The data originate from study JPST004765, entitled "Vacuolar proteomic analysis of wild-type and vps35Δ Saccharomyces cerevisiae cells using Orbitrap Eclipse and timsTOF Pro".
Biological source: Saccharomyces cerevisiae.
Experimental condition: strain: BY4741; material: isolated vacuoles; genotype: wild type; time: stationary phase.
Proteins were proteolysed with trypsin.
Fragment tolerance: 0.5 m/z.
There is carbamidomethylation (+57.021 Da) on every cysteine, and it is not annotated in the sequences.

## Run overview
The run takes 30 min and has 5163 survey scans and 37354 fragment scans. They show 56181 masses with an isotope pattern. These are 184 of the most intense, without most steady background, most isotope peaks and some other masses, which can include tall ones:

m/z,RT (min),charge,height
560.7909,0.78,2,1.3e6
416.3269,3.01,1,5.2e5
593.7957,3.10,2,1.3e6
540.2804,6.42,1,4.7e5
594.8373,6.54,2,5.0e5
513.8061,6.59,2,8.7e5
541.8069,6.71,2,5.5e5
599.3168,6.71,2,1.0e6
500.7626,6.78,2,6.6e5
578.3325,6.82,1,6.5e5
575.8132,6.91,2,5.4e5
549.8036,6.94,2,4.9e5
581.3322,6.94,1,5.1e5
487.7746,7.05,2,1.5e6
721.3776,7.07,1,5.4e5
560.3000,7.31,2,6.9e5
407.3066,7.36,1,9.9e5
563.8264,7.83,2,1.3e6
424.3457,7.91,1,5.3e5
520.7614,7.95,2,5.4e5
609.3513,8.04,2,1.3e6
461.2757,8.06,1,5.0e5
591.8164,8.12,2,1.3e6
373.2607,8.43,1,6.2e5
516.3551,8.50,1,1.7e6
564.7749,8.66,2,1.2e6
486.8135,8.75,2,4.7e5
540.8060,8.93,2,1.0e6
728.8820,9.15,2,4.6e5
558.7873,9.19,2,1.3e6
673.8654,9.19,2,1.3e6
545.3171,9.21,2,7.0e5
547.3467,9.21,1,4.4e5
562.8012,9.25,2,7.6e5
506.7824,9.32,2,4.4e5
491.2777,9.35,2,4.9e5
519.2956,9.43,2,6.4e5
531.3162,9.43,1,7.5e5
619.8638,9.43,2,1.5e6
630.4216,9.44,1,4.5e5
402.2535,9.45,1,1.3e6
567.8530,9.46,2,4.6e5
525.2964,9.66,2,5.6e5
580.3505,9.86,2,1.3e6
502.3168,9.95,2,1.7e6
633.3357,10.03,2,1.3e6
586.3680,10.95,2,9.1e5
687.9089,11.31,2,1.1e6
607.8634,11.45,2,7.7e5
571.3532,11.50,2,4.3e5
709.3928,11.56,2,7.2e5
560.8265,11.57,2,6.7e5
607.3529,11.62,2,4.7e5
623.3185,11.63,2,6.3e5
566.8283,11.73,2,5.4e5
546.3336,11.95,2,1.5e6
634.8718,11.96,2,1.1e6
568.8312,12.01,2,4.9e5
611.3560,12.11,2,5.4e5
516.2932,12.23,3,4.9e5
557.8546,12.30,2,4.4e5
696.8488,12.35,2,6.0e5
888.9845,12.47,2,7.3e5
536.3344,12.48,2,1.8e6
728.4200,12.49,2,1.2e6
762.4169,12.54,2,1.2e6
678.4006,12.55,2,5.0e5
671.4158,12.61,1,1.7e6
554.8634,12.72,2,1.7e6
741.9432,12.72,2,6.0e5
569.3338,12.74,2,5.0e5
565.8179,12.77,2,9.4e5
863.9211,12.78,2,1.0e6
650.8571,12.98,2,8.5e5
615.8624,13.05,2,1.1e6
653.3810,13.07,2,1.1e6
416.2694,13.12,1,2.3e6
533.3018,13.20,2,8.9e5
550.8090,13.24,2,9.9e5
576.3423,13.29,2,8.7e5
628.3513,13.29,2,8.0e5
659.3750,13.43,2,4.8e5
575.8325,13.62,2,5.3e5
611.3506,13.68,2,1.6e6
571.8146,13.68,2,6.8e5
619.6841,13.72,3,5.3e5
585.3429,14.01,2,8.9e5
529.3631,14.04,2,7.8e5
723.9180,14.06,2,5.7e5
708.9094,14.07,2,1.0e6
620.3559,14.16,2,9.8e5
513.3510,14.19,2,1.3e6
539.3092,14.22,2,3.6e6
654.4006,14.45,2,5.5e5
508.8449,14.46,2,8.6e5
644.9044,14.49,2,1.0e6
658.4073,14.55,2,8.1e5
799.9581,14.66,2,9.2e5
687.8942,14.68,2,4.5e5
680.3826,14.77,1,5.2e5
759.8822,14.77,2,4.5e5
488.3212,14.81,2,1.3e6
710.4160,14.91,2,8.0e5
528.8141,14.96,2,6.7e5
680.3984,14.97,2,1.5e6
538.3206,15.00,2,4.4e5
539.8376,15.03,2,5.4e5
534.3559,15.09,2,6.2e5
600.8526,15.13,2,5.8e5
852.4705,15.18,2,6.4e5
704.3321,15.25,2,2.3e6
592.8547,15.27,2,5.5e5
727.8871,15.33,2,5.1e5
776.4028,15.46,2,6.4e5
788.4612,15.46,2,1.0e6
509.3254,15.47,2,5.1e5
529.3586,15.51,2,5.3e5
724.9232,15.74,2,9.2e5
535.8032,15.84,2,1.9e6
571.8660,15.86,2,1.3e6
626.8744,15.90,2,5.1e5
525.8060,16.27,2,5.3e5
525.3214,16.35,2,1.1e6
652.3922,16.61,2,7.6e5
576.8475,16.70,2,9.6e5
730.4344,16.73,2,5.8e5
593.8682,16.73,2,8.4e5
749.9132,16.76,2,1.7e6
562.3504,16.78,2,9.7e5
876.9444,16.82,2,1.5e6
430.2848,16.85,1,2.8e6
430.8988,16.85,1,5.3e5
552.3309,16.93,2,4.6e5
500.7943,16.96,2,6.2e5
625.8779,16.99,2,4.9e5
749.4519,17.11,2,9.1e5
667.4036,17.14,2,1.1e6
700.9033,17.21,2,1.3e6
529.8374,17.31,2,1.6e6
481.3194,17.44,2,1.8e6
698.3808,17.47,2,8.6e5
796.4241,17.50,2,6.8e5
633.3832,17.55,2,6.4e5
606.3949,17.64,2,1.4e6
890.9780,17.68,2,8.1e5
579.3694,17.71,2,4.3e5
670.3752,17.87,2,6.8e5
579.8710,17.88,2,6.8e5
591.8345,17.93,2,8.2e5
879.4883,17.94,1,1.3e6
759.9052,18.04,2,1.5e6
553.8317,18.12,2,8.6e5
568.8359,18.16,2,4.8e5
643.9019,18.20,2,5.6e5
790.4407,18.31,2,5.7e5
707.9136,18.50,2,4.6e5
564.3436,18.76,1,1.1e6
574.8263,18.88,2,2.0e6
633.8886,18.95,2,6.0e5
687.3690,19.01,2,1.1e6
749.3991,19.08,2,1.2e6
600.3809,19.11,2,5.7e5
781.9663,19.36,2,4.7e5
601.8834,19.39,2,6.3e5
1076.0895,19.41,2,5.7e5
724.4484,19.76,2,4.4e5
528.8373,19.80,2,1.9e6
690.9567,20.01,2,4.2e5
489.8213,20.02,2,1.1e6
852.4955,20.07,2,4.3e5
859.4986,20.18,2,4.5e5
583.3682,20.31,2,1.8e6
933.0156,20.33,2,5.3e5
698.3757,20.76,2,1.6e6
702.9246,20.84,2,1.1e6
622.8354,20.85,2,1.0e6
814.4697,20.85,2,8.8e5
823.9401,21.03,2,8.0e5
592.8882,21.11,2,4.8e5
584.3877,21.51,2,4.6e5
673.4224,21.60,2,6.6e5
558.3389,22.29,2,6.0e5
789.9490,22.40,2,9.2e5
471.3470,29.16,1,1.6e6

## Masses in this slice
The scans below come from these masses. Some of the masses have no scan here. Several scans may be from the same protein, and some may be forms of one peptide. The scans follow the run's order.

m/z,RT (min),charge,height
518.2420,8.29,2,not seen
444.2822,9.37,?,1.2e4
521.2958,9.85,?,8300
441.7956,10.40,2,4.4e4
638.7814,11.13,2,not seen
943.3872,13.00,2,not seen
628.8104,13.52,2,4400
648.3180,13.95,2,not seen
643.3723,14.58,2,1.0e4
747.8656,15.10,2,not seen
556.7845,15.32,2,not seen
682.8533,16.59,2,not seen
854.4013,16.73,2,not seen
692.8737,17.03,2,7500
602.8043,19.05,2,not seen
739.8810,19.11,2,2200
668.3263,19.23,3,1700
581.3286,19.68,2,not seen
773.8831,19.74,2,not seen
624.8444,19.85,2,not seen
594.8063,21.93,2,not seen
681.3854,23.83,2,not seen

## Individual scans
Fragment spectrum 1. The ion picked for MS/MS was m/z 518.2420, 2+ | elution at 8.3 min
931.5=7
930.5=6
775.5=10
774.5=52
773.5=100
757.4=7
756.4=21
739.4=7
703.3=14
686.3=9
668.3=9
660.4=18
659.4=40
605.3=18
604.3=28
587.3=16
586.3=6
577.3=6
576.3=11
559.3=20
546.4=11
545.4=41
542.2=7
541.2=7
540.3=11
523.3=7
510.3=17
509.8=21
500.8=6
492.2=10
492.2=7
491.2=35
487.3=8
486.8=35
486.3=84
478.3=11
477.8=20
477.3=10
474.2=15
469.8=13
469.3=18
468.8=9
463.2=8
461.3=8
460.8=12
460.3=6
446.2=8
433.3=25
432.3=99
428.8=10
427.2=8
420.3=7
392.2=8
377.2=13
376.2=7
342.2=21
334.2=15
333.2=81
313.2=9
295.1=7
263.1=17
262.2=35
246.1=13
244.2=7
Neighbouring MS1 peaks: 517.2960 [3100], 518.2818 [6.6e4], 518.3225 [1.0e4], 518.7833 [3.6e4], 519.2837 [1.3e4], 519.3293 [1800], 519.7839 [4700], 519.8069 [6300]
ID: DM[+15.9949]NNIVADK 99%
Source protein: Endopolyphosphatase (PPN1, Q04119)
What each peak is: 244.2 is y2-H2O | 262.2 is y2 | 263.1 is b2 | 333.2 is y3 | 377.2 is b3 | 432.3 is y4 | 433.3 is y4 isotope | 460.8 is y8 2+ | 463.2 is a4 | 474.2 is b4-NH3 | 491.2 is b4 | 492.2 is b4 isotope | 545.4 is y5 | 546.4 is y5 isotope | 576.3 is a5 | 586.3 is b5-H2O | 587.3 is b5-NH3 | 604.3 is b5 | 659.4 is y6 | 660.4 is y6 isotope | 686.3 is b6-NH3 | 703.3 is b6 | 756.4 is y7-NH3 or b7-H2O | 773.5 is y7

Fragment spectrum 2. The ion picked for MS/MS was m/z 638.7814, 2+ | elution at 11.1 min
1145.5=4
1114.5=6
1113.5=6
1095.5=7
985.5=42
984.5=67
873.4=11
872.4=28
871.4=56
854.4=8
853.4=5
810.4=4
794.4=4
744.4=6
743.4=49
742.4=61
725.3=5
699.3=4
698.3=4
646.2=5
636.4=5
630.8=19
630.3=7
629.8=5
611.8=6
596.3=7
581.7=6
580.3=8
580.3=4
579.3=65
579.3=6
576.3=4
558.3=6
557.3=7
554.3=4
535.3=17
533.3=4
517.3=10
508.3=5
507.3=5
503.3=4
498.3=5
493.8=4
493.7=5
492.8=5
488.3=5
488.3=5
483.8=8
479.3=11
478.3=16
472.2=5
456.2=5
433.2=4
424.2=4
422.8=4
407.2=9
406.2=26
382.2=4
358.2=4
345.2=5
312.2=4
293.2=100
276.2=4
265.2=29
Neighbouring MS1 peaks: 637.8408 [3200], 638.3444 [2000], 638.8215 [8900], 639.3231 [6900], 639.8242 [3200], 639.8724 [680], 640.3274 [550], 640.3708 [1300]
ID: YEIEYTSDEK 99%
Source protein: Endopolyphosphatase (PPN1, Q04119)
What each peak is: 265.2 is a2 | 276.2 is y2 | 293.2 is b2 | 406.2 is b3 | 407.2 is b3 isotope | 478.3 is y4 | 492.8 is y8 2+ | 507.3 is a4 | 517.3 is b4-H2O | 535.3 is b4 | 557.3 is y9 2+ | 579.3 is y5 | 580.3 is y5 isotope | 629.8 is precursor-H2O 2+ | 698.3 is b5 | 725.3 is y6-NH3 | 742.4 is y6 | 853.4 is y7-H2O | 854.4 is y7-NH3 | 871.4 is y7 | 872.4 is y7 isotope | 984.5 is y8 | 985.5 is y8 isotope | 1095.5 is y9-H2O | 1113.5 is y9

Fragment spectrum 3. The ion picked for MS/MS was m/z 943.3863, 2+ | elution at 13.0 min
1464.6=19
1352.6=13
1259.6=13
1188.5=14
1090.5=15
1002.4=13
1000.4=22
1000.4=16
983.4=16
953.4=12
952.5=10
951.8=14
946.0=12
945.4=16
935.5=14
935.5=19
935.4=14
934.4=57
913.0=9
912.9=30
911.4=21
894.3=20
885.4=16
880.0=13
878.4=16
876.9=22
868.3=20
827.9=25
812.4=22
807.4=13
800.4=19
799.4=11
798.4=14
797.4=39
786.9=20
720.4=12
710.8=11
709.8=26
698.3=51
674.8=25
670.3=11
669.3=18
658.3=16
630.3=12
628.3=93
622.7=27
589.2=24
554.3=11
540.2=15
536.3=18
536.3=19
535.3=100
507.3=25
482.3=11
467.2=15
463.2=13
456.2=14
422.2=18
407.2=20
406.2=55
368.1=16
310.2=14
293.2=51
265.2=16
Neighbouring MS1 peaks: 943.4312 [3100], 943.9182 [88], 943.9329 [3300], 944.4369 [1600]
Against scan 2, the neutral mass is about 609.21 Da heavier. Recurring here: scan 2's b2, b3, b4 and b5. Shifted by that mass, divided by the ion's charge: that scan's y2 to 885.4 (y7 here), y5 to 1188.5 (y10 here), y8 2+ to 797.4 (y13 2+ here).
ID: YEIEYTSDEKPYSM[+15.9949]D 99%
Source protein: Endopolyphosphatase (PPN1, Q04119)
What each peak is: 265.2 is a2 | 293.2 is b2 | 368.1 is y3 | 406.2 is b3 | 407.2 is b3 isotope | 507.3 is a4 | 535.3 is b4 | 536.3 is b4 isotope | 628.3 is y5 | 698.3 is b5 | 797.4 is y13 2+ | 799.4 is b6 | 868.3 is y7-NH3 or b7-H2O | 876.9 is b14 2+ | 885.4 is y7 | 934.4 is precursor-H2O 2+ | 983.4 is b8-H2O or y8-NH3 | 1000.4 is y8 | 1188.5 is y10

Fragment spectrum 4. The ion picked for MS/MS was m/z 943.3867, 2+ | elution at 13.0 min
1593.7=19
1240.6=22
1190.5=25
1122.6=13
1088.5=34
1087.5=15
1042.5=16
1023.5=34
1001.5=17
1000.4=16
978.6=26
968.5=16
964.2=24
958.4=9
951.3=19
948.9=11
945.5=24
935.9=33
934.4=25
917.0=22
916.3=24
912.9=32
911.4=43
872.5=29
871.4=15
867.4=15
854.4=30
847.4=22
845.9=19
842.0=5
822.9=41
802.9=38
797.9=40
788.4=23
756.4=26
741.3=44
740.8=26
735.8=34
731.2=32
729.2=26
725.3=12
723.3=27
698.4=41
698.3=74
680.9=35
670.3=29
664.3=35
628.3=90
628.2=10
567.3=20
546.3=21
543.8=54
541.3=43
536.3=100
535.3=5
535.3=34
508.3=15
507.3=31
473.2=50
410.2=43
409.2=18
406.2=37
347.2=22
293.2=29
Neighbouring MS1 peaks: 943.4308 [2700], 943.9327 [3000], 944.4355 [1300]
Same precursor as scan 3 and at about the same time. Recurring here: scan 3's b2, b3, b4, b5, y5 and y8.
ID: YEIEYTSDEKPYSM[+15.9949]D 99%
Source protein: Endopolyphosphatase (PPN1, Q04119)
What each peak is: 293.2 is b2 | 406.2 is b3 | 507.3 is a4 | 535.3 is b4 | 628.3 is y5 | 670.3 is a5 | 698.3 is b5 | 740.8 is y12 2+ | 756.4 is y6 | 788.4 is y13-H2O 2+ | 867.4 is y7-H2O | 934.4 is precursor-H2O 2+ | 1000.4 is y8 | 1001.5 is b8 | 1087.5 is y9 | 1240.6 is b10-H2O | 1593.7 is y13

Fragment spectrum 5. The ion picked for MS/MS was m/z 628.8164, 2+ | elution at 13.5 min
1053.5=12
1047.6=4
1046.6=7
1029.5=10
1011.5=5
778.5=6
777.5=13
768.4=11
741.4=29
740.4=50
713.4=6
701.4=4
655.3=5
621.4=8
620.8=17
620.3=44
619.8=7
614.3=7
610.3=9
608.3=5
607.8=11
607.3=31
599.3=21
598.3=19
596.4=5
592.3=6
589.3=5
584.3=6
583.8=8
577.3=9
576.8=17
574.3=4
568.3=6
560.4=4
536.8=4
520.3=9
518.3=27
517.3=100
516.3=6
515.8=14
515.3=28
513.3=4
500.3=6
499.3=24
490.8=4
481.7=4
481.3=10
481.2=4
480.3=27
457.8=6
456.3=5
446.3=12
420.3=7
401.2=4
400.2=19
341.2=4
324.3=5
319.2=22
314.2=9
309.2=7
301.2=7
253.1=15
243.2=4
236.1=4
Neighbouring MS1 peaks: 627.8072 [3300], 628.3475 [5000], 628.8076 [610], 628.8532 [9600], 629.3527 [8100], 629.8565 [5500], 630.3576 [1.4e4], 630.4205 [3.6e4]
ID: NIDHFIPTDGK 99%
Source protein: Endopolyphosphatase (PPN1, Q04119)
What each peak is: 301.2 is y3-H2O | 314.2 is b5 2+ | 319.2 is y3 | 420.3 is y4 | 457.8 is y8 2+ | 480.3 is b4 | 481.2 is b4 isotope | 499.3 is y5-H2O | 515.3 is y9 2+ | 517.3 is y5 | 518.3 is y5 isotope | 599.3 is a5 | 610.3 is b5-NH3 | 619.8 is precursor-H2O 2+ | 740.4 is b6 | 741.4 is b6 isotope | 777.5 is y7 | 778.5 is y7 isotope | 1011.5 is y9-H2O | 1029.5 is y9 | 1053.5 is b9

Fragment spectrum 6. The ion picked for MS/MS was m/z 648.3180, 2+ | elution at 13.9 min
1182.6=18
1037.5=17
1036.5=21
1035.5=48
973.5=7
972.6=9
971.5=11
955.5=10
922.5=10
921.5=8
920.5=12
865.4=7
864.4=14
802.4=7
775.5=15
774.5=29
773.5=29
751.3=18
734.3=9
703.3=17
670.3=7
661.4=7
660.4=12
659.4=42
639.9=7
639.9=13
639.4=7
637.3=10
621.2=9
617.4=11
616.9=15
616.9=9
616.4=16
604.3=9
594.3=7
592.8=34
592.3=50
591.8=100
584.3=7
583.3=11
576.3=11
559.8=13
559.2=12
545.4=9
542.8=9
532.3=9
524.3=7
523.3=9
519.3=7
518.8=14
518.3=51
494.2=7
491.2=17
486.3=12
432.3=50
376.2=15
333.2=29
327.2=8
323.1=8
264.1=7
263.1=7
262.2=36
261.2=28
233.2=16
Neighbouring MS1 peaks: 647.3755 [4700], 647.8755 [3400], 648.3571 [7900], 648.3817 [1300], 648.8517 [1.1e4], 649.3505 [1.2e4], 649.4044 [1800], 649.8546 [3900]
Relative to scan 1, the neutral mass is about 260.15 Da heavier. Recurring here: scan 1's y2, y3, y4, y5, y6 and y7. Moved by the same mass: scan 1's b2 to 523.3 (b4 here), b3 to 637.3 (b5 here), b4 to 751.3 (b6 here), b5 to 864.4 (b7 here).
ID: IFDM[+15.9949]NNIVADK 99%
Source protein: Endopolyphosphatase (PPN1, Q04119)
What each peak is: 233.2 is a2 | 261.2 is b2 | 262.2 is y2 | 333.2 is y3 | 376.2 is b3 | 432.3 is y4 | 518.3 is y9 2+ | 523.3 is b4 | 545.4 is y5 | 591.8 is y10 2+ | 637.3 is b5 | 639.4 is precursor-H2O 2+ | 659.4 is y6 | 660.4 is y6 isotope | 734.3 is b6-NH3 | 751.3 is b6 | 773.5 is y7 | 864.4 is b7 | 865.4 is b7 isotope | 920.5 is y8 | 921.5 is y8 isotope | 1035.5 is y9 | 1036.5 is y9 isotope | 1182.6 is y10

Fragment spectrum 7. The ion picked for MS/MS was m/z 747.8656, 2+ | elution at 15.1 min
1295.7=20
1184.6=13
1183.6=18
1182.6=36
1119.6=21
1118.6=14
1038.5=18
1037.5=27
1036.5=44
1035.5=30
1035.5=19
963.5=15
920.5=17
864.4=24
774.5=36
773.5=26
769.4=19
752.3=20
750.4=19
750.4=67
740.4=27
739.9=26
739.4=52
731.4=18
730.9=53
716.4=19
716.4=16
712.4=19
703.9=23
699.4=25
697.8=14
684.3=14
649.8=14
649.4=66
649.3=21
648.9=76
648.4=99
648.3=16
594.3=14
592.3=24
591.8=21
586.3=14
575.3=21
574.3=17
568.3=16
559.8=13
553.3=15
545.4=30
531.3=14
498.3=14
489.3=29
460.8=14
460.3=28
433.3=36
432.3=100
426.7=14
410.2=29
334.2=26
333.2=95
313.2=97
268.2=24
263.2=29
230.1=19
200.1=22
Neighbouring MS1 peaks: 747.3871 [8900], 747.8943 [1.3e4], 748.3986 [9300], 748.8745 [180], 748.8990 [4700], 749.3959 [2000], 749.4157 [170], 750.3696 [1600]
Compared with scan 6, this peptide measures about 199.10 Da heavier. Recurring here: that scan's y3, y4, y5, y7, y8, y9, y10 and y10 2+. Shifted by that mass: that scan's b2 to 460.3 (b4 here), b3 to 575.3 (b5 here).
ID: AQIFDM[+15.9949]NNIVADK 99%
Source protein: Endopolyphosphatase (PPN1, Q04119)
What each peak is: 200.1 is b2 | 313.2 is b3 | 333.2 is y3 | 432.3 is y4 | 433.3 is y4 isotope | 460.3 is b4 | 460.8 is y8 2+ | 545.4 is y5 | 575.3 is b5 | 591.8 is y10 2+ | 648.4 is y11 2+ | 712.4 is y12 2+ | 773.5 is y7 | 920.5 is y8 | 1035.5 is y9 | 1182.6 is y10 | 1183.6 is y10 isotope | 1295.7 is y11

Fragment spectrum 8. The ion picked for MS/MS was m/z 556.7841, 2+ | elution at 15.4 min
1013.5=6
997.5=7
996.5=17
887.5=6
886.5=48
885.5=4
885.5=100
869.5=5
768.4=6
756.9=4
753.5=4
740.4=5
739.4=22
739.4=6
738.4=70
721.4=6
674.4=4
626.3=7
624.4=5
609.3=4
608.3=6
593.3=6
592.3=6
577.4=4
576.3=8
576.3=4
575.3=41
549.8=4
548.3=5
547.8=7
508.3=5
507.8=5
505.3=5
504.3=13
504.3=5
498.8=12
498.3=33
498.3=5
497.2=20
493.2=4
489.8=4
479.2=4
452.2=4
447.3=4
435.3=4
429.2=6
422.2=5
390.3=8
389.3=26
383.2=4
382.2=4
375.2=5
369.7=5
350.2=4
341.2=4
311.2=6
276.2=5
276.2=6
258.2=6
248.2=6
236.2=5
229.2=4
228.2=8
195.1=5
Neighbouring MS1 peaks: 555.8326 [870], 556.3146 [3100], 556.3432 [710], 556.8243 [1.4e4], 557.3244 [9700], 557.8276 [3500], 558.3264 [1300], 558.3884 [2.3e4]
ID: VQFYADLEK 99%
Source protein: Endopolyphosphatase (PPN1, Q04119)
What each peak is: 228.2 is b2 | 258.2 is y2-H2O | 276.2 is y2 | 375.2 is b3 | 389.3 is y3 | 390.3 is y3 isotope | 498.3 is y8-H2O 2+ | 504.3 is y4 | 505.3 is y4 isotope | 575.3 is y5 | 576.3 is y5 isotope | 592.3 is b5-NH3 | 721.4 is y6-NH3 | 738.4 is y6 | 739.4 is y6 isotope | 885.5 is y7 | 996.5 is y8-NH3 | 997.5 is y8-NH3 isotope | 1013.5 is y8

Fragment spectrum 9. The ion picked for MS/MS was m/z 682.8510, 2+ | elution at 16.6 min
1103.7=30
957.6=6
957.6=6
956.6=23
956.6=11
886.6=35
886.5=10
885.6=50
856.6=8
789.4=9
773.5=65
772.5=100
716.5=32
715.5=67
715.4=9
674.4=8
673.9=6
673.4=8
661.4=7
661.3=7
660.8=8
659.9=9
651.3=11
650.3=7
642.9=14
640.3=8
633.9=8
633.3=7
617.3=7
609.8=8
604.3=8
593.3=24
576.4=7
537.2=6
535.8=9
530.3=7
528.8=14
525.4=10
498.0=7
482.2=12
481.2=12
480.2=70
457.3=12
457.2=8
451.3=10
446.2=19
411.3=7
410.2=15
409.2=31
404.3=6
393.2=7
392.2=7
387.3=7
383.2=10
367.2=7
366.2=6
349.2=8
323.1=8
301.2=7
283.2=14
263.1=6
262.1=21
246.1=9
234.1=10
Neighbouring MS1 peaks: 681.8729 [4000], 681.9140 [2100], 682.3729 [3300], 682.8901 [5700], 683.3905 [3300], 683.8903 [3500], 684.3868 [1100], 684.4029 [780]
ID: NM[+15.9949]FALGPTLQTR 99%
Source protein: Endopolyphosphatase (PPN1, Q04119)
What each peak is: 234.1 is a2 | 262.1 is b2 | 392.2 is b3-NH3 | 404.3 is y3 | 409.2 is b3 | 480.2 is b4 | 481.2 is b4 isotope | 576.4 is b5-NH3 | 593.3 is b5 | 633.3 is b6-NH3 | 650.3 is b6 | 673.9 is precursor-H2O 2+ | 715.5 is y6 | 716.5 is y6 isotope | 772.5 is y7 | 885.6 is y8 | 886.5 is y8 isotope | 956.6 is y9 | 957.6 is y9 isotope | 1103.7 is y10

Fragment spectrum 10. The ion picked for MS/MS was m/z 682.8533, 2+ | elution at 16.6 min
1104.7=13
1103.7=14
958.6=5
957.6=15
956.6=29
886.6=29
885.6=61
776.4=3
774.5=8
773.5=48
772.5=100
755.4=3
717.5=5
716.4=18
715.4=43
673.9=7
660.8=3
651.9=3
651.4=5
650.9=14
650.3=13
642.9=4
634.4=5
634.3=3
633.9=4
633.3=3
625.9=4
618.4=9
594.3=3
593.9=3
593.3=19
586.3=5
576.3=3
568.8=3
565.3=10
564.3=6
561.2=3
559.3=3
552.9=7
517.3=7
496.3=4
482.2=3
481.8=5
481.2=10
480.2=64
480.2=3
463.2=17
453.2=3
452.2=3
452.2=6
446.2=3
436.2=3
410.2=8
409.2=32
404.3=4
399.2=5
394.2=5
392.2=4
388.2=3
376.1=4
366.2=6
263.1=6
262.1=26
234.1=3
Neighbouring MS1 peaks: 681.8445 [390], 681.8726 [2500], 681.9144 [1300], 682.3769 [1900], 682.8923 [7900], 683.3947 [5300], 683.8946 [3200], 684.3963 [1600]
Same precursor as scan 9 and at about the same time. The peaks in common include that scan's b5, b6, y3, y6, y7, y8, y9 and y10.
ID: NM[+15.9949]FALGPTLQTR 99%
Source protein: Endopolyphosphatase (PPN1, Q04119)
What each peak is: 234.1 is a2 | 262.1 is b2 | 392.2 is b3-NH3 | 404.3 is y3 | 409.2 is b3 | 410.2 is b3 isotope | 452.2 is a4 | 463.2 is b4-NH3 | 480.2 is b4 | 481.2 is b4 isotope | 517.3 is y4 | 565.3 is a5 | 576.3 is b5-NH3 | 593.3 is b5 | 618.4 is y5 | 625.9 is y11 2+ | 633.3 is b6-NH3 | 650.3 is b6 | 673.9 is precursor-H2O 2+ | 715.4 is y6 | 716.4 is y6 isotope | 755.4 is y7-NH3 | 772.5 is y7 | 773.5 is y7 isotope | 885.6 is y8 | 886.6 is y8 isotope | 956.6 is y9 | 957.6 is y9 isotope | 1103.7 is y10

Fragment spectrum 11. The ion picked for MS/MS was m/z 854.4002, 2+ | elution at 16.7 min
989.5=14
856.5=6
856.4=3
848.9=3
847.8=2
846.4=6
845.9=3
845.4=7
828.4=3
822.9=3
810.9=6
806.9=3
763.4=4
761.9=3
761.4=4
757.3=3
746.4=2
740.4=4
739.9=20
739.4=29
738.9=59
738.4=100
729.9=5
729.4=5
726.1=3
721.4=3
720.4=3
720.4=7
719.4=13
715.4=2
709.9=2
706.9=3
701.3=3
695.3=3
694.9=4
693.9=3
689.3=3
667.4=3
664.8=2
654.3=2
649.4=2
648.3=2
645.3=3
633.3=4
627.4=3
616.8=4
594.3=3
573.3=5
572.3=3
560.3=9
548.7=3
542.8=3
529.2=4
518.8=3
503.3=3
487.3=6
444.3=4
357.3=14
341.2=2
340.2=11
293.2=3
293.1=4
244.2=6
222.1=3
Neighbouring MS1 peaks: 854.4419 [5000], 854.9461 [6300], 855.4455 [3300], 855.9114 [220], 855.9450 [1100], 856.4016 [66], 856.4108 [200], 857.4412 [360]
ID: TMPIEM[+15.9949]PDKYELGPA 99%
Source protein: Endopolyphosphatase (PPN1, Q04119)
What each peak is: 244.2 is y3 | 340.2 is y4-NH3 | 357.3 is y4 | 572.3 is b5 | 701.3 is b6-H2O | 719.4 is b6 | 720.4 is b6 isotope | 738.4 is y13 2+ | 989.5 is y9

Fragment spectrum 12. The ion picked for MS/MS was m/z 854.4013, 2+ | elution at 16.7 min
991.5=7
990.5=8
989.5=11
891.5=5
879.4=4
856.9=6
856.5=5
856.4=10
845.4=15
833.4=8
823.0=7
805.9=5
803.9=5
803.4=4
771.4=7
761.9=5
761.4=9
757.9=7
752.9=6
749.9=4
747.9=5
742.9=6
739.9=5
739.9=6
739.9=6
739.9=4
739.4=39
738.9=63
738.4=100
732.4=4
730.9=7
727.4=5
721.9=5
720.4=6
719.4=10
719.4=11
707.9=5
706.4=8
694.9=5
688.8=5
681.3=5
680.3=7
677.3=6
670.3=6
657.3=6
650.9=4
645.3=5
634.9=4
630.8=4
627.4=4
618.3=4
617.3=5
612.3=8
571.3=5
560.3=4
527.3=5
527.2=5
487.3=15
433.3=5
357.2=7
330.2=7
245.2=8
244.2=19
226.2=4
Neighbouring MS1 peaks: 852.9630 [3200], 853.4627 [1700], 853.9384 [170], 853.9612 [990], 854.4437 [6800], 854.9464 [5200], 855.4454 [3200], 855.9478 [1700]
The same precursor as scan 11 and at about the same time. Recurring here: scan 11's b6, y3, y4, y9 and y13 2+.
ID: TMPIEM[+15.9949]PDKYELGPA 98%
Source protein: Endopolyphosphatase (PPN1, Q04119)
What each peak is: 226.2 is y3-H2O | 244.2 is y3 | 330.2 is b3 | 357.2 is y4 | 719.4 is b6 | 738.4 is y13 2+ | 761.4 is b13 2+ | 845.4 is precursor-H2O 2+ | 989.5 is y9 | 990.5 is y9 isotope

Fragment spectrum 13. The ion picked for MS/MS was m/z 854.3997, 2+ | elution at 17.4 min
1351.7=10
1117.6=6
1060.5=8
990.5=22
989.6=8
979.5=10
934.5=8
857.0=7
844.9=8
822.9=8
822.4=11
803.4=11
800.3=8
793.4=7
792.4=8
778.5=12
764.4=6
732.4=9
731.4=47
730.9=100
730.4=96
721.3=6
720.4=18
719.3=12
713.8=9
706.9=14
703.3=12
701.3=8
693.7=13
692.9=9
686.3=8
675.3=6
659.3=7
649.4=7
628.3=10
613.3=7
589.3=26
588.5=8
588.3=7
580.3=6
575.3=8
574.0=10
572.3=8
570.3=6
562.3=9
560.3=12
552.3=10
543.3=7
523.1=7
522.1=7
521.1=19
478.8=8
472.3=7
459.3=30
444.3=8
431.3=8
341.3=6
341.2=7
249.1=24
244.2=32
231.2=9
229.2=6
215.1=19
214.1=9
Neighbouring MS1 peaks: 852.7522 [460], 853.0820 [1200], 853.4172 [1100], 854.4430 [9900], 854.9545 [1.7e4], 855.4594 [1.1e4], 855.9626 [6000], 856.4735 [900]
Same precursor as scan 11. A modification may sit on another residue here, which would move the fragments between the two sites. Recurring here: scan 11's b6, y3 and y9.
ID: TM[+15.9949]PIEMPDKYELGPA 99%
Source protein: Endopolyphosphatase (PPN1, Q04119)
What each peak is: 231.2 is b2-H2O | 244.2 is y3 | 249.1 is b2 | 431.3 is a4 | 459.3 is b4 | 560.3 is a5 | 570.3 is b5-H2O | 588.5 is b5 | 649.4 is y6 | 701.3 is b6-H2O | 719.3 is b6 | 730.4 is y13 2+ | 989.6 is y9 | 1351.7 is b11

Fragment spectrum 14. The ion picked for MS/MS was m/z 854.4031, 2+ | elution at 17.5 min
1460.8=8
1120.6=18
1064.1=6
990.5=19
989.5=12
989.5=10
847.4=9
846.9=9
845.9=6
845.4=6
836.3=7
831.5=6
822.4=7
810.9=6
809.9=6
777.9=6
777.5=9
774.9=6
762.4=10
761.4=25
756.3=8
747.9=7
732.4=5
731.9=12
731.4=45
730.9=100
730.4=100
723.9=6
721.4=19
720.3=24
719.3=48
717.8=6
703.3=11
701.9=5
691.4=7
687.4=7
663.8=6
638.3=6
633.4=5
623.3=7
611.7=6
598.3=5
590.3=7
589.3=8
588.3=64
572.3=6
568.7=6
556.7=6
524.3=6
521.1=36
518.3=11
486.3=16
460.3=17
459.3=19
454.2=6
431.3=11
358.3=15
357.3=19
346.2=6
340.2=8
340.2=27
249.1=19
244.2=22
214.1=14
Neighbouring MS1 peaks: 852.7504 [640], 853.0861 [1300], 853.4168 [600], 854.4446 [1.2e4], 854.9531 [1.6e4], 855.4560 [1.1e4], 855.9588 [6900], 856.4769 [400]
The same precursor as scan 12. A modification may sit on another residue here, which would move the fragments between the two sites. Shared peaks include scan 12's b6, b13 2+, y3, y4 and y9.
ID: TM[+15.9949]PIEMPDKYELGPA 99%
Source protein: Endopolyphosphatase (PPN1, Q04119)
What each peak is: 244.2 is y3 | 249.1 is b2 | 340.2 is y4-NH3 | 346.2 is b3 | 357.3 is y4 | 431.3 is a4 | 459.3 is b4 | 486.3 is y5 | 588.3 is b5 | 589.3 is b5 isotope | 691.4 is a6 | 719.3 is b6 | 720.3 is b6 isotope | 730.4 is y13 2+ | 761.4 is b13 2+ | 777.5 is y7 | 809.9 is b14 2+ | 845.4 is precursor-H2O 2+ | 989.5 is y9 | 1120.6 is y10

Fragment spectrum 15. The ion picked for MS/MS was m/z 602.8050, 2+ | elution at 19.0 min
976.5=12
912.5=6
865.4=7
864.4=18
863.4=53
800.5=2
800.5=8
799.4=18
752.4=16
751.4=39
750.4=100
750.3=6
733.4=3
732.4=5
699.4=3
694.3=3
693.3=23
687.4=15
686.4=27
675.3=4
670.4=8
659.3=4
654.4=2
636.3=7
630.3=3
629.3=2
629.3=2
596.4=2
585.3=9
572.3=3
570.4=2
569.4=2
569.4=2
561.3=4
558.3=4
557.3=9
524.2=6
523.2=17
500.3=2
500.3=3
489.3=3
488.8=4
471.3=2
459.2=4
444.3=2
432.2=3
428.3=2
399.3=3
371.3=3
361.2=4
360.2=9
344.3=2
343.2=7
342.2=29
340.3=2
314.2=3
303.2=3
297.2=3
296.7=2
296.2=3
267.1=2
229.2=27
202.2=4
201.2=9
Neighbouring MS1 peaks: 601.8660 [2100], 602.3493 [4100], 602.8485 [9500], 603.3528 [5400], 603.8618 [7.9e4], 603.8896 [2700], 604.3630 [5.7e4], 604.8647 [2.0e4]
ID: DIIIGGLYGHM[+15.9949] 98%
Source protein: Endopolyphosphatase (PPN1, Q04119)
What each peak is: 201.2 is a2 | 229.2 is b2 | 303.2 is y2 | 314.2 is a3 | 342.2 is b3 | 360.2 is y3 | 432.2 is y8 2+ | 488.8 is y9 2+ | 523.2 is y4 | 524.2 is y4 isotope | 569.4 is b6 | 636.3 is y5 | 654.4 is a7 | 675.3 is y6-H2O | 693.3 is y6 | 694.3 is y6 isotope | 732.4 is y7-H2O | 733.4 is y7-H2O isotope | 750.4 is y7 | 751.4 is y7 isotope | 863.4 is y8 | 864.4 is y8 isotope | 976.5 is y9

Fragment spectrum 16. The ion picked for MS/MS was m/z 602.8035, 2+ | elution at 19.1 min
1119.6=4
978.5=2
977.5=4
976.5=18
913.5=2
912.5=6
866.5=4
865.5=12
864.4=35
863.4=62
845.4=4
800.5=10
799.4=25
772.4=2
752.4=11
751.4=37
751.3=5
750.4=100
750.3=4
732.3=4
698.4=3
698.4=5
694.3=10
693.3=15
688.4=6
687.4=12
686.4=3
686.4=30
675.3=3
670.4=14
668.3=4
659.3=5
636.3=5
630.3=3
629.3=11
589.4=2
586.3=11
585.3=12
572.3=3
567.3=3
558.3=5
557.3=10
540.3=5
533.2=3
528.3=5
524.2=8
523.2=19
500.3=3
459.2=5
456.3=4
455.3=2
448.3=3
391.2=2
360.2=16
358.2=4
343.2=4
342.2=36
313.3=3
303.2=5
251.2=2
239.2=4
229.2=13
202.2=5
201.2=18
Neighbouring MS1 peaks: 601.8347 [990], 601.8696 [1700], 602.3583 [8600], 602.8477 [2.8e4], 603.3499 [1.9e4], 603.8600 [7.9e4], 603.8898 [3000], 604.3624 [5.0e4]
Same precursor as scan 15 and at about the same time. Shared peaks include scan 15's y2, y3, y4, y5, y6, y7, y8 and y9.
ID: DIIIGGLYGHM[+15.9949] 95%
Source protein: Endopolyphosphatase (PPN1, Q04119)
What each peak is: 201.2 is a2 | 229.2 is b2 | 303.2 is y2 | 342.2 is b3 | 360.2 is y3 | 455.3 is b4 | 523.2 is y4 | 524.2 is y4 isotope | 636.3 is y5 | 675.3 is y6-H2O | 693.3 is y6 | 732.3 is y7-H2O | 750.4 is y7 | 751.3 is y7 isotope | 863.4 is y8 | 864.4 is y8 isotope | 976.5 is y9 | 977.5 is y9 isotope

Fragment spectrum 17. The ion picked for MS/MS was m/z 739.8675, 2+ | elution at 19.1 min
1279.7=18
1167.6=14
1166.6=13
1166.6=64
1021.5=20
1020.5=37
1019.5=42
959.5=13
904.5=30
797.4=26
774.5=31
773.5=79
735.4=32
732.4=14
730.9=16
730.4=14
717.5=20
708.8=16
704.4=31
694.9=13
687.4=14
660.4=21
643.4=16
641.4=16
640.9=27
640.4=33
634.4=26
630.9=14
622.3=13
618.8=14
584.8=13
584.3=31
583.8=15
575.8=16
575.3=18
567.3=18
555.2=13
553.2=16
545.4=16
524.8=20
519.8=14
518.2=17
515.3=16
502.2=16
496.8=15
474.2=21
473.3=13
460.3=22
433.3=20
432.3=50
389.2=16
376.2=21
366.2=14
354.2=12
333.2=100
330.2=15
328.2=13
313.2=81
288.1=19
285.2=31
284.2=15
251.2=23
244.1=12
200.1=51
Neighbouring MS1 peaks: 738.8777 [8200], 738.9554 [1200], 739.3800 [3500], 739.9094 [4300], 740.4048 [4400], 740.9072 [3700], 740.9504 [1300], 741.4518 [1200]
Against scan 7, the neutral mass is about 16.00 Da lighter. The peaks in common include scan 7's b2, b3, b4, b5, y3, y4, y5 and y7. Moved by the same mass, divided by the ion's charge: scan 7's y8 to 904.5, y9 to 1019.5, y10 to 1166.6, y10 2+ to 583.8, y11 to 1279.7.
ID: AQIFDMNNIVADK 99%
Source protein: Endopolyphosphatase (PPN1, Q04119)
What each peak is: 200.1 is b2 | 244.1 is y2-H2O | 285.2 is a3 | 313.2 is b3 | 330.2 is y6 2+ | 333.2 is y3 | 432.3 is y4 | 433.3 is y4 isotope | 460.3 is b4 | 545.4 is y5 | 575.3 is b5 | 583.8 is y10 2+ | 640.4 is y11 2+ | 704.4 is y12 2+ | 730.9 is precursor-H2O 2+ | 773.5 is y7 | 774.5 is y7 isotope | 904.5 is y8 | 1019.5 is y9 | 1166.6 is y10 | 1279.7 is y11

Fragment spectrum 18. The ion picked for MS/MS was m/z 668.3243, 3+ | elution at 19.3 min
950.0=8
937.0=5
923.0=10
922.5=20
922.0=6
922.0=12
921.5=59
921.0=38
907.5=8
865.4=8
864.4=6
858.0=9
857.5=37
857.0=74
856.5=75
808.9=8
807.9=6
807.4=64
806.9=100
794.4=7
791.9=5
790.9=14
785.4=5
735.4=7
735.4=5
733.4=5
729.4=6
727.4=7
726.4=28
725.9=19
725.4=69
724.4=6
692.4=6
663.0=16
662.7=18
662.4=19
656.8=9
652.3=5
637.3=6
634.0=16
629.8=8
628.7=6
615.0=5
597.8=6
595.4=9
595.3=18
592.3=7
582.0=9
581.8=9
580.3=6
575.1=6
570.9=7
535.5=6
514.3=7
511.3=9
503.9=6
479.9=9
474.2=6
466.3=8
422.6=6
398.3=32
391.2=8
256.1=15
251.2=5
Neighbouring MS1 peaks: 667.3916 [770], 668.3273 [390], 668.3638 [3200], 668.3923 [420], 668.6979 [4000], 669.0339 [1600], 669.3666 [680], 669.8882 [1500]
ID: FLHITDIHPDPYYVEGS 99%
Source protein: Endopolyphosphatase (PPN1, Q04119)
What each peak is: 256.1 is b4 2+ | 391.2 is y4 | 398.3 is b3 | 511.3 is b4 | 581.8 is y15 3+ | 595.3 is b10 2+ | 662.4 is precursor-H2O 3+ | 725.4 is b12 2+ | 806.9 is b13 2+ | 856.5 is b14 2+ | 921.0 is b15 2+

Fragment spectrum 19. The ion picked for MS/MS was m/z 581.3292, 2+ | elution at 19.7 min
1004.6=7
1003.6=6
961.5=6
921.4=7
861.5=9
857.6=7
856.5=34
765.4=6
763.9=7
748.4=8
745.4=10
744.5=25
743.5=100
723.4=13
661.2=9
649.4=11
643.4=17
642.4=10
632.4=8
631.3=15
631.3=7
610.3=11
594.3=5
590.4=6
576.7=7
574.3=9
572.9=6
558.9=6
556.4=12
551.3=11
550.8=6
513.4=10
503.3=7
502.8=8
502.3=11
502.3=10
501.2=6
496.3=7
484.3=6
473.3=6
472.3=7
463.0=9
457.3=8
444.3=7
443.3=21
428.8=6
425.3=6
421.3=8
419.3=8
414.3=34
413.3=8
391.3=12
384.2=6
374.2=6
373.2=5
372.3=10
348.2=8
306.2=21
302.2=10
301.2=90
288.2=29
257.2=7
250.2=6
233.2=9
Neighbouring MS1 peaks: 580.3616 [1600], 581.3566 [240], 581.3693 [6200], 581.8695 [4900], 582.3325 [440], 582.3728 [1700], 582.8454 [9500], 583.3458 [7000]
ID: ASFLTEVIPGK 99%
Source protein: Endopolyphosphatase (PPN1, Q04119)
What each peak is: 257.2 is y5 2+ | 288.2 is b3-H2O | 301.2 is y3 | 306.2 is b3 | 372.3 is y7 2+ | 391.3 is a4 | 414.3 is y4 | 419.3 is b4 | 428.8 is y8 2+ | 496.3 is y5-NH3 | 502.3 is b5-H2O or y9 2+ | 513.4 is y5 | 631.3 is b6-H2O | 642.4 is y6 | 649.4 is b6 | 743.5 is y7 | 744.5 is y7 isotope | 748.4 is b7 | 856.5 is y8 | 857.6 is y8 isotope | 861.5 is b8 | 1003.6 is y9

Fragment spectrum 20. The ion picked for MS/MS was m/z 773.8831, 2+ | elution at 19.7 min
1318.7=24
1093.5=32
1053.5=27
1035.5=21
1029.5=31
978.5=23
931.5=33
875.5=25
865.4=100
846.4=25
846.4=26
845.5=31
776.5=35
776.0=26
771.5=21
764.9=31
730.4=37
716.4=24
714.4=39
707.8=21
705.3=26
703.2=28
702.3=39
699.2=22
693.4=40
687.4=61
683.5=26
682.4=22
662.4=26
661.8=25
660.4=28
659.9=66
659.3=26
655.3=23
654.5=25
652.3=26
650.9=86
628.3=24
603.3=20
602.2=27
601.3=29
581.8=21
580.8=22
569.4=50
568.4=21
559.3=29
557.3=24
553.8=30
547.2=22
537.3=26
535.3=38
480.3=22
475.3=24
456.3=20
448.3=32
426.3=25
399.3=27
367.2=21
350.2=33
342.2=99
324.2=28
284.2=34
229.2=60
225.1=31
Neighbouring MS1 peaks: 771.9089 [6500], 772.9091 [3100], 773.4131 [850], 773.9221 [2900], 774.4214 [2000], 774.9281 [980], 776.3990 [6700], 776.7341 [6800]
Relative to scan 15, the neutral mass is about 342.16 Da heavier. The peaks in common include scan 15's b2, b3 and b6. Moved by the same mass: that scan's y3 to 702.3 (y6 here), y4 to 865.4 (y7 here), y5 to 978.5 (y8 here), y6 to 1035.5 (y9 here), y9 to 1318.7 (y12 here).
ID: DIIIGGLYGHM[+15.9949]NID 99%
Source protein: Endopolyphosphatase (PPN1, Q04119)
What each peak is: 229.2 is b2 | 324.2 is b3-H2O | 342.2 is b3 | 569.4 is b6 | 628.3 is y5-NH3 | 650.9 is b12 2+ or y12-H2O 2+ | 654.5 is a7 | 659.9 is y12 2+ | 682.4 is b7 | 702.3 is y6 | 716.4 is y13 2+ | 764.9 is precursor-H2O 2+ | 845.5 is b8 | 865.4 is y7 | 978.5 is y8 | 1035.5 is y9 | 1318.7 is y12

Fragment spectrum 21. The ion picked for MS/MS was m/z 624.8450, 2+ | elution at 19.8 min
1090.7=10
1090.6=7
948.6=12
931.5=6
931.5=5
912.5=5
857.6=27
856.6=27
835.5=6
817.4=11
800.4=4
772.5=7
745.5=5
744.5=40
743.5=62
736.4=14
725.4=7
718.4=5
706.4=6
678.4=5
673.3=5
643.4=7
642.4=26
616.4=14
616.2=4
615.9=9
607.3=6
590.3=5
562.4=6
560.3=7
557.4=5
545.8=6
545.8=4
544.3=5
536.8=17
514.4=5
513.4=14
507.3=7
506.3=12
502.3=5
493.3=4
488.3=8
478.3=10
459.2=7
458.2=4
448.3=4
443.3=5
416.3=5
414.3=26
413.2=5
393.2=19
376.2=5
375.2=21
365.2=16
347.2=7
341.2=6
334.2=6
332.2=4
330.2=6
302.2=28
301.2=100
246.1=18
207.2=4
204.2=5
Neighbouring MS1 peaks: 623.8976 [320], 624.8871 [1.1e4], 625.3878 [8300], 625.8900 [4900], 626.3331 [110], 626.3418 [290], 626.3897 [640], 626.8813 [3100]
Compared with scan 19, the neutral mass is about 87.03 Da heavier. Shared peaks include scan 19's y3, y4, y5, y6, y7 and y8. Shifted by that mass: that scan's b3 to 393.2 (b4 here), b4 to 506.3 (b5 here), b6 to 736.4 (b7 here), b7 to 835.5 (b8 here), b8 to 948.6 (b9 here).
ID: SASFLTEVIPGK 99%
Source protein: Endopolyphosphatase (PPN1, Q04119)
What each peak is: 204.2 is y2 | 246.1 is b3 | 301.2 is y3 | 365.2 is a4 | 375.2 is b4-H2O | 393.2 is b4 | 414.3 is y4 | 478.3 is a5 | 488.3 is b5-H2O | 502.3 is y9 2+ | 506.3 is b5 | 513.4 is y5 | 514.4 is y5 isotope | 536.8 is y10-H2O 2+ | 545.8 is y10 2+ | 607.3 is b6 | 615.9 is precursor-H2O 2+ | 642.4 is y6 | 643.4 is y6 isotope | 718.4 is b7-H2O | 725.4 is y7-H2O | 736.4 is b7 | 743.5 is y7 | 817.4 is b8-H2O | 835.5 is b8 | 856.6 is y8 | 948.6 is b9 | 1090.7 is y10

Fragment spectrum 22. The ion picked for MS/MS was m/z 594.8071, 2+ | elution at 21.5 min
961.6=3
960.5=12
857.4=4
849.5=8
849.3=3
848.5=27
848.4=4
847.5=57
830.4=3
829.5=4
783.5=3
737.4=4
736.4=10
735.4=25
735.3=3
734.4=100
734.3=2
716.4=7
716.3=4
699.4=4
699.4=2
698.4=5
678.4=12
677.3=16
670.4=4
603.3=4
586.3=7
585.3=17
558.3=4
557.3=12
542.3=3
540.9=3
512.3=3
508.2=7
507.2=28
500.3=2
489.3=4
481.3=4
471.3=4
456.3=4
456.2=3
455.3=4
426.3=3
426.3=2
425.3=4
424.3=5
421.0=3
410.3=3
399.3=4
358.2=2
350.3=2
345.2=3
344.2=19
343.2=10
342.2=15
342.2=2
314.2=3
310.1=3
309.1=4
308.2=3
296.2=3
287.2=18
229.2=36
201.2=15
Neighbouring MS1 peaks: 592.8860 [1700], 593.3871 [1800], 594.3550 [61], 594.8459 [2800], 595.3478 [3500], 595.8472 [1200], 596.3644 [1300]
Relative to scan 16, this peptide measures about 15.99 Da lighter. Shared peaks include scan 16's b2, b3 and b4. Shifted by that mass: scan 16's y2 to 287.2, y3 to 344.2, y4 to 507.2, y6 to 677.3, y7 to 734.4.
ID: DIIIGGLYGHM 99%
Source protein: Endopolyphosphatase (PPN1, Q04119)
What each peak is: 201.2 is a2 | 229.2 is b2 | 287.2 is y2 | 314.2 is a3 | 342.2 is b3 | 344.2 is y3 | 424.3 is y8 2+ | 455.3 is b4 | 489.3 is y4-H2O | 507.2 is y4 | 508.2 is y4 isotope | 512.3 is b5 | 677.3 is y6 | 716.4 is y7-H2O | 734.4 is y7 | 735.3 is y7 isotope | 829.5 is y8-H2O | 830.4 is y8-H2O isotope | 847.5 is y8 | 848.4 is y8 isotope | 960.5 is y9 | 961.6 is y9 isotope

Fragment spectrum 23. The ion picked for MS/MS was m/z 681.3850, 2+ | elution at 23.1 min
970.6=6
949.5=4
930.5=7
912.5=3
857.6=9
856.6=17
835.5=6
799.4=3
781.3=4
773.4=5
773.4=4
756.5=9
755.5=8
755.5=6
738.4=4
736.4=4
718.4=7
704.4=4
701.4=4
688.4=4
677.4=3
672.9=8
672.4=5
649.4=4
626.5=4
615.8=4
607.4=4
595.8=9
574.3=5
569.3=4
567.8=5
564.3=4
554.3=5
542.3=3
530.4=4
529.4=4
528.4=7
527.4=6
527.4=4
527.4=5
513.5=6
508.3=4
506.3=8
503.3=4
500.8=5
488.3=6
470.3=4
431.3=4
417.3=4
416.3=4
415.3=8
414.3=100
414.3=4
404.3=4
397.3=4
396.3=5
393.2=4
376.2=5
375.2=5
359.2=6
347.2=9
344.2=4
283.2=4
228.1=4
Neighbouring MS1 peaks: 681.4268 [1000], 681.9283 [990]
Compared with scan 21, this peptide measures about 113.08 Da heavier. The peaks in common include scan 21's b4, b5, b6, b7 and b8. Shifted by that mass: that scan's y3 to 414.3 (y4 here), y4 to 527.4 (y5 here), y5 to 626.5 (y6 here), y6 to 755.5 (y7 here), y7 to 856.6 (y8 here).
ID: SASFLTEVIPGKL 99%
Source protein: Endopolyphosphatase (PPN1, Q04119)
What each peak is: 228.1 is b3-H2O | 375.2 is b4-H2O | 393.2 is b4 | 396.3 is y4-H2O | 414.3 is y4 | 415.3 is y4 isotope | 488.3 is b5-H2O | 506.3 is b5 | 527.4 is y5 | 607.4 is b6 | 626.5 is y6 | 718.4 is b7-H2O | 736.4 is b7 | 755.5 is y7 | 835.5 is b8 | 856.6 is y8 | 857.6 is y8 isotope | 930.5 is b9-H2O

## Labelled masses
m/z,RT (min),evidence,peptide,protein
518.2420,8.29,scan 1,DM[+15.9949]NNIVADK,PPN1
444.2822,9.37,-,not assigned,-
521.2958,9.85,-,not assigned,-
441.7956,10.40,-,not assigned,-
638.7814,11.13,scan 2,YEIEYTSDEK,PPN1
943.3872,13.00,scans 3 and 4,YEIEYTSDEKPYSM[+15.9949]D,PPN1
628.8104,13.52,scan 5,NIDHFIPTDGK,PPN1
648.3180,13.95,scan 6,IFDM[+15.9949]NNIVADK,PPN1
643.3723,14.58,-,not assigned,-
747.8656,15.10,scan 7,AQIFDM[+15.9949]NNIVADK,PPN1
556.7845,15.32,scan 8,VQFYADLEK,PPN1
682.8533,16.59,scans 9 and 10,NM[+15.9949]FALGPTLQTR,PPN1
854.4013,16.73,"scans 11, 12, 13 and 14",TM[+15.9949]PIEMPDKYELGPA,PPN1
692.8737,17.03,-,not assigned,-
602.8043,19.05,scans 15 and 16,DIIIGGLYGHM[+15.9949],PPN1
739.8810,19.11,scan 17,AQIFDMNNIVADK,PPN1
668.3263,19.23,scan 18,FLHITDIHPDPYYVEGS,PPN1
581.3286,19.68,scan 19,ASFLTEVIPGK,PPN1
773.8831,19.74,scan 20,DIIIGGLYGHM[+15.9949]NID,PPN1
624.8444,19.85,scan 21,SASFLTEVIPGK,PPN1
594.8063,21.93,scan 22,DIIIGGLYGHM,PPN1
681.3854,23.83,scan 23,SASFLTEVIPGKL,PPN1

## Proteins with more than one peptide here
- Scans 1, 2, 3, 4, 5, 6, 7, 8, 9, 10, 11, 12, 13, 14, 15, 16, 17, 18, 19, 20, 21, 22 and 23: 15 peptides of Endopolyphosphatase (PPN1, Q04119). These scans cover residues 97-113, 186-198, 231-242, 263-275, 353-374, 571-585, 597-605 and 623-637 of its 674 residues.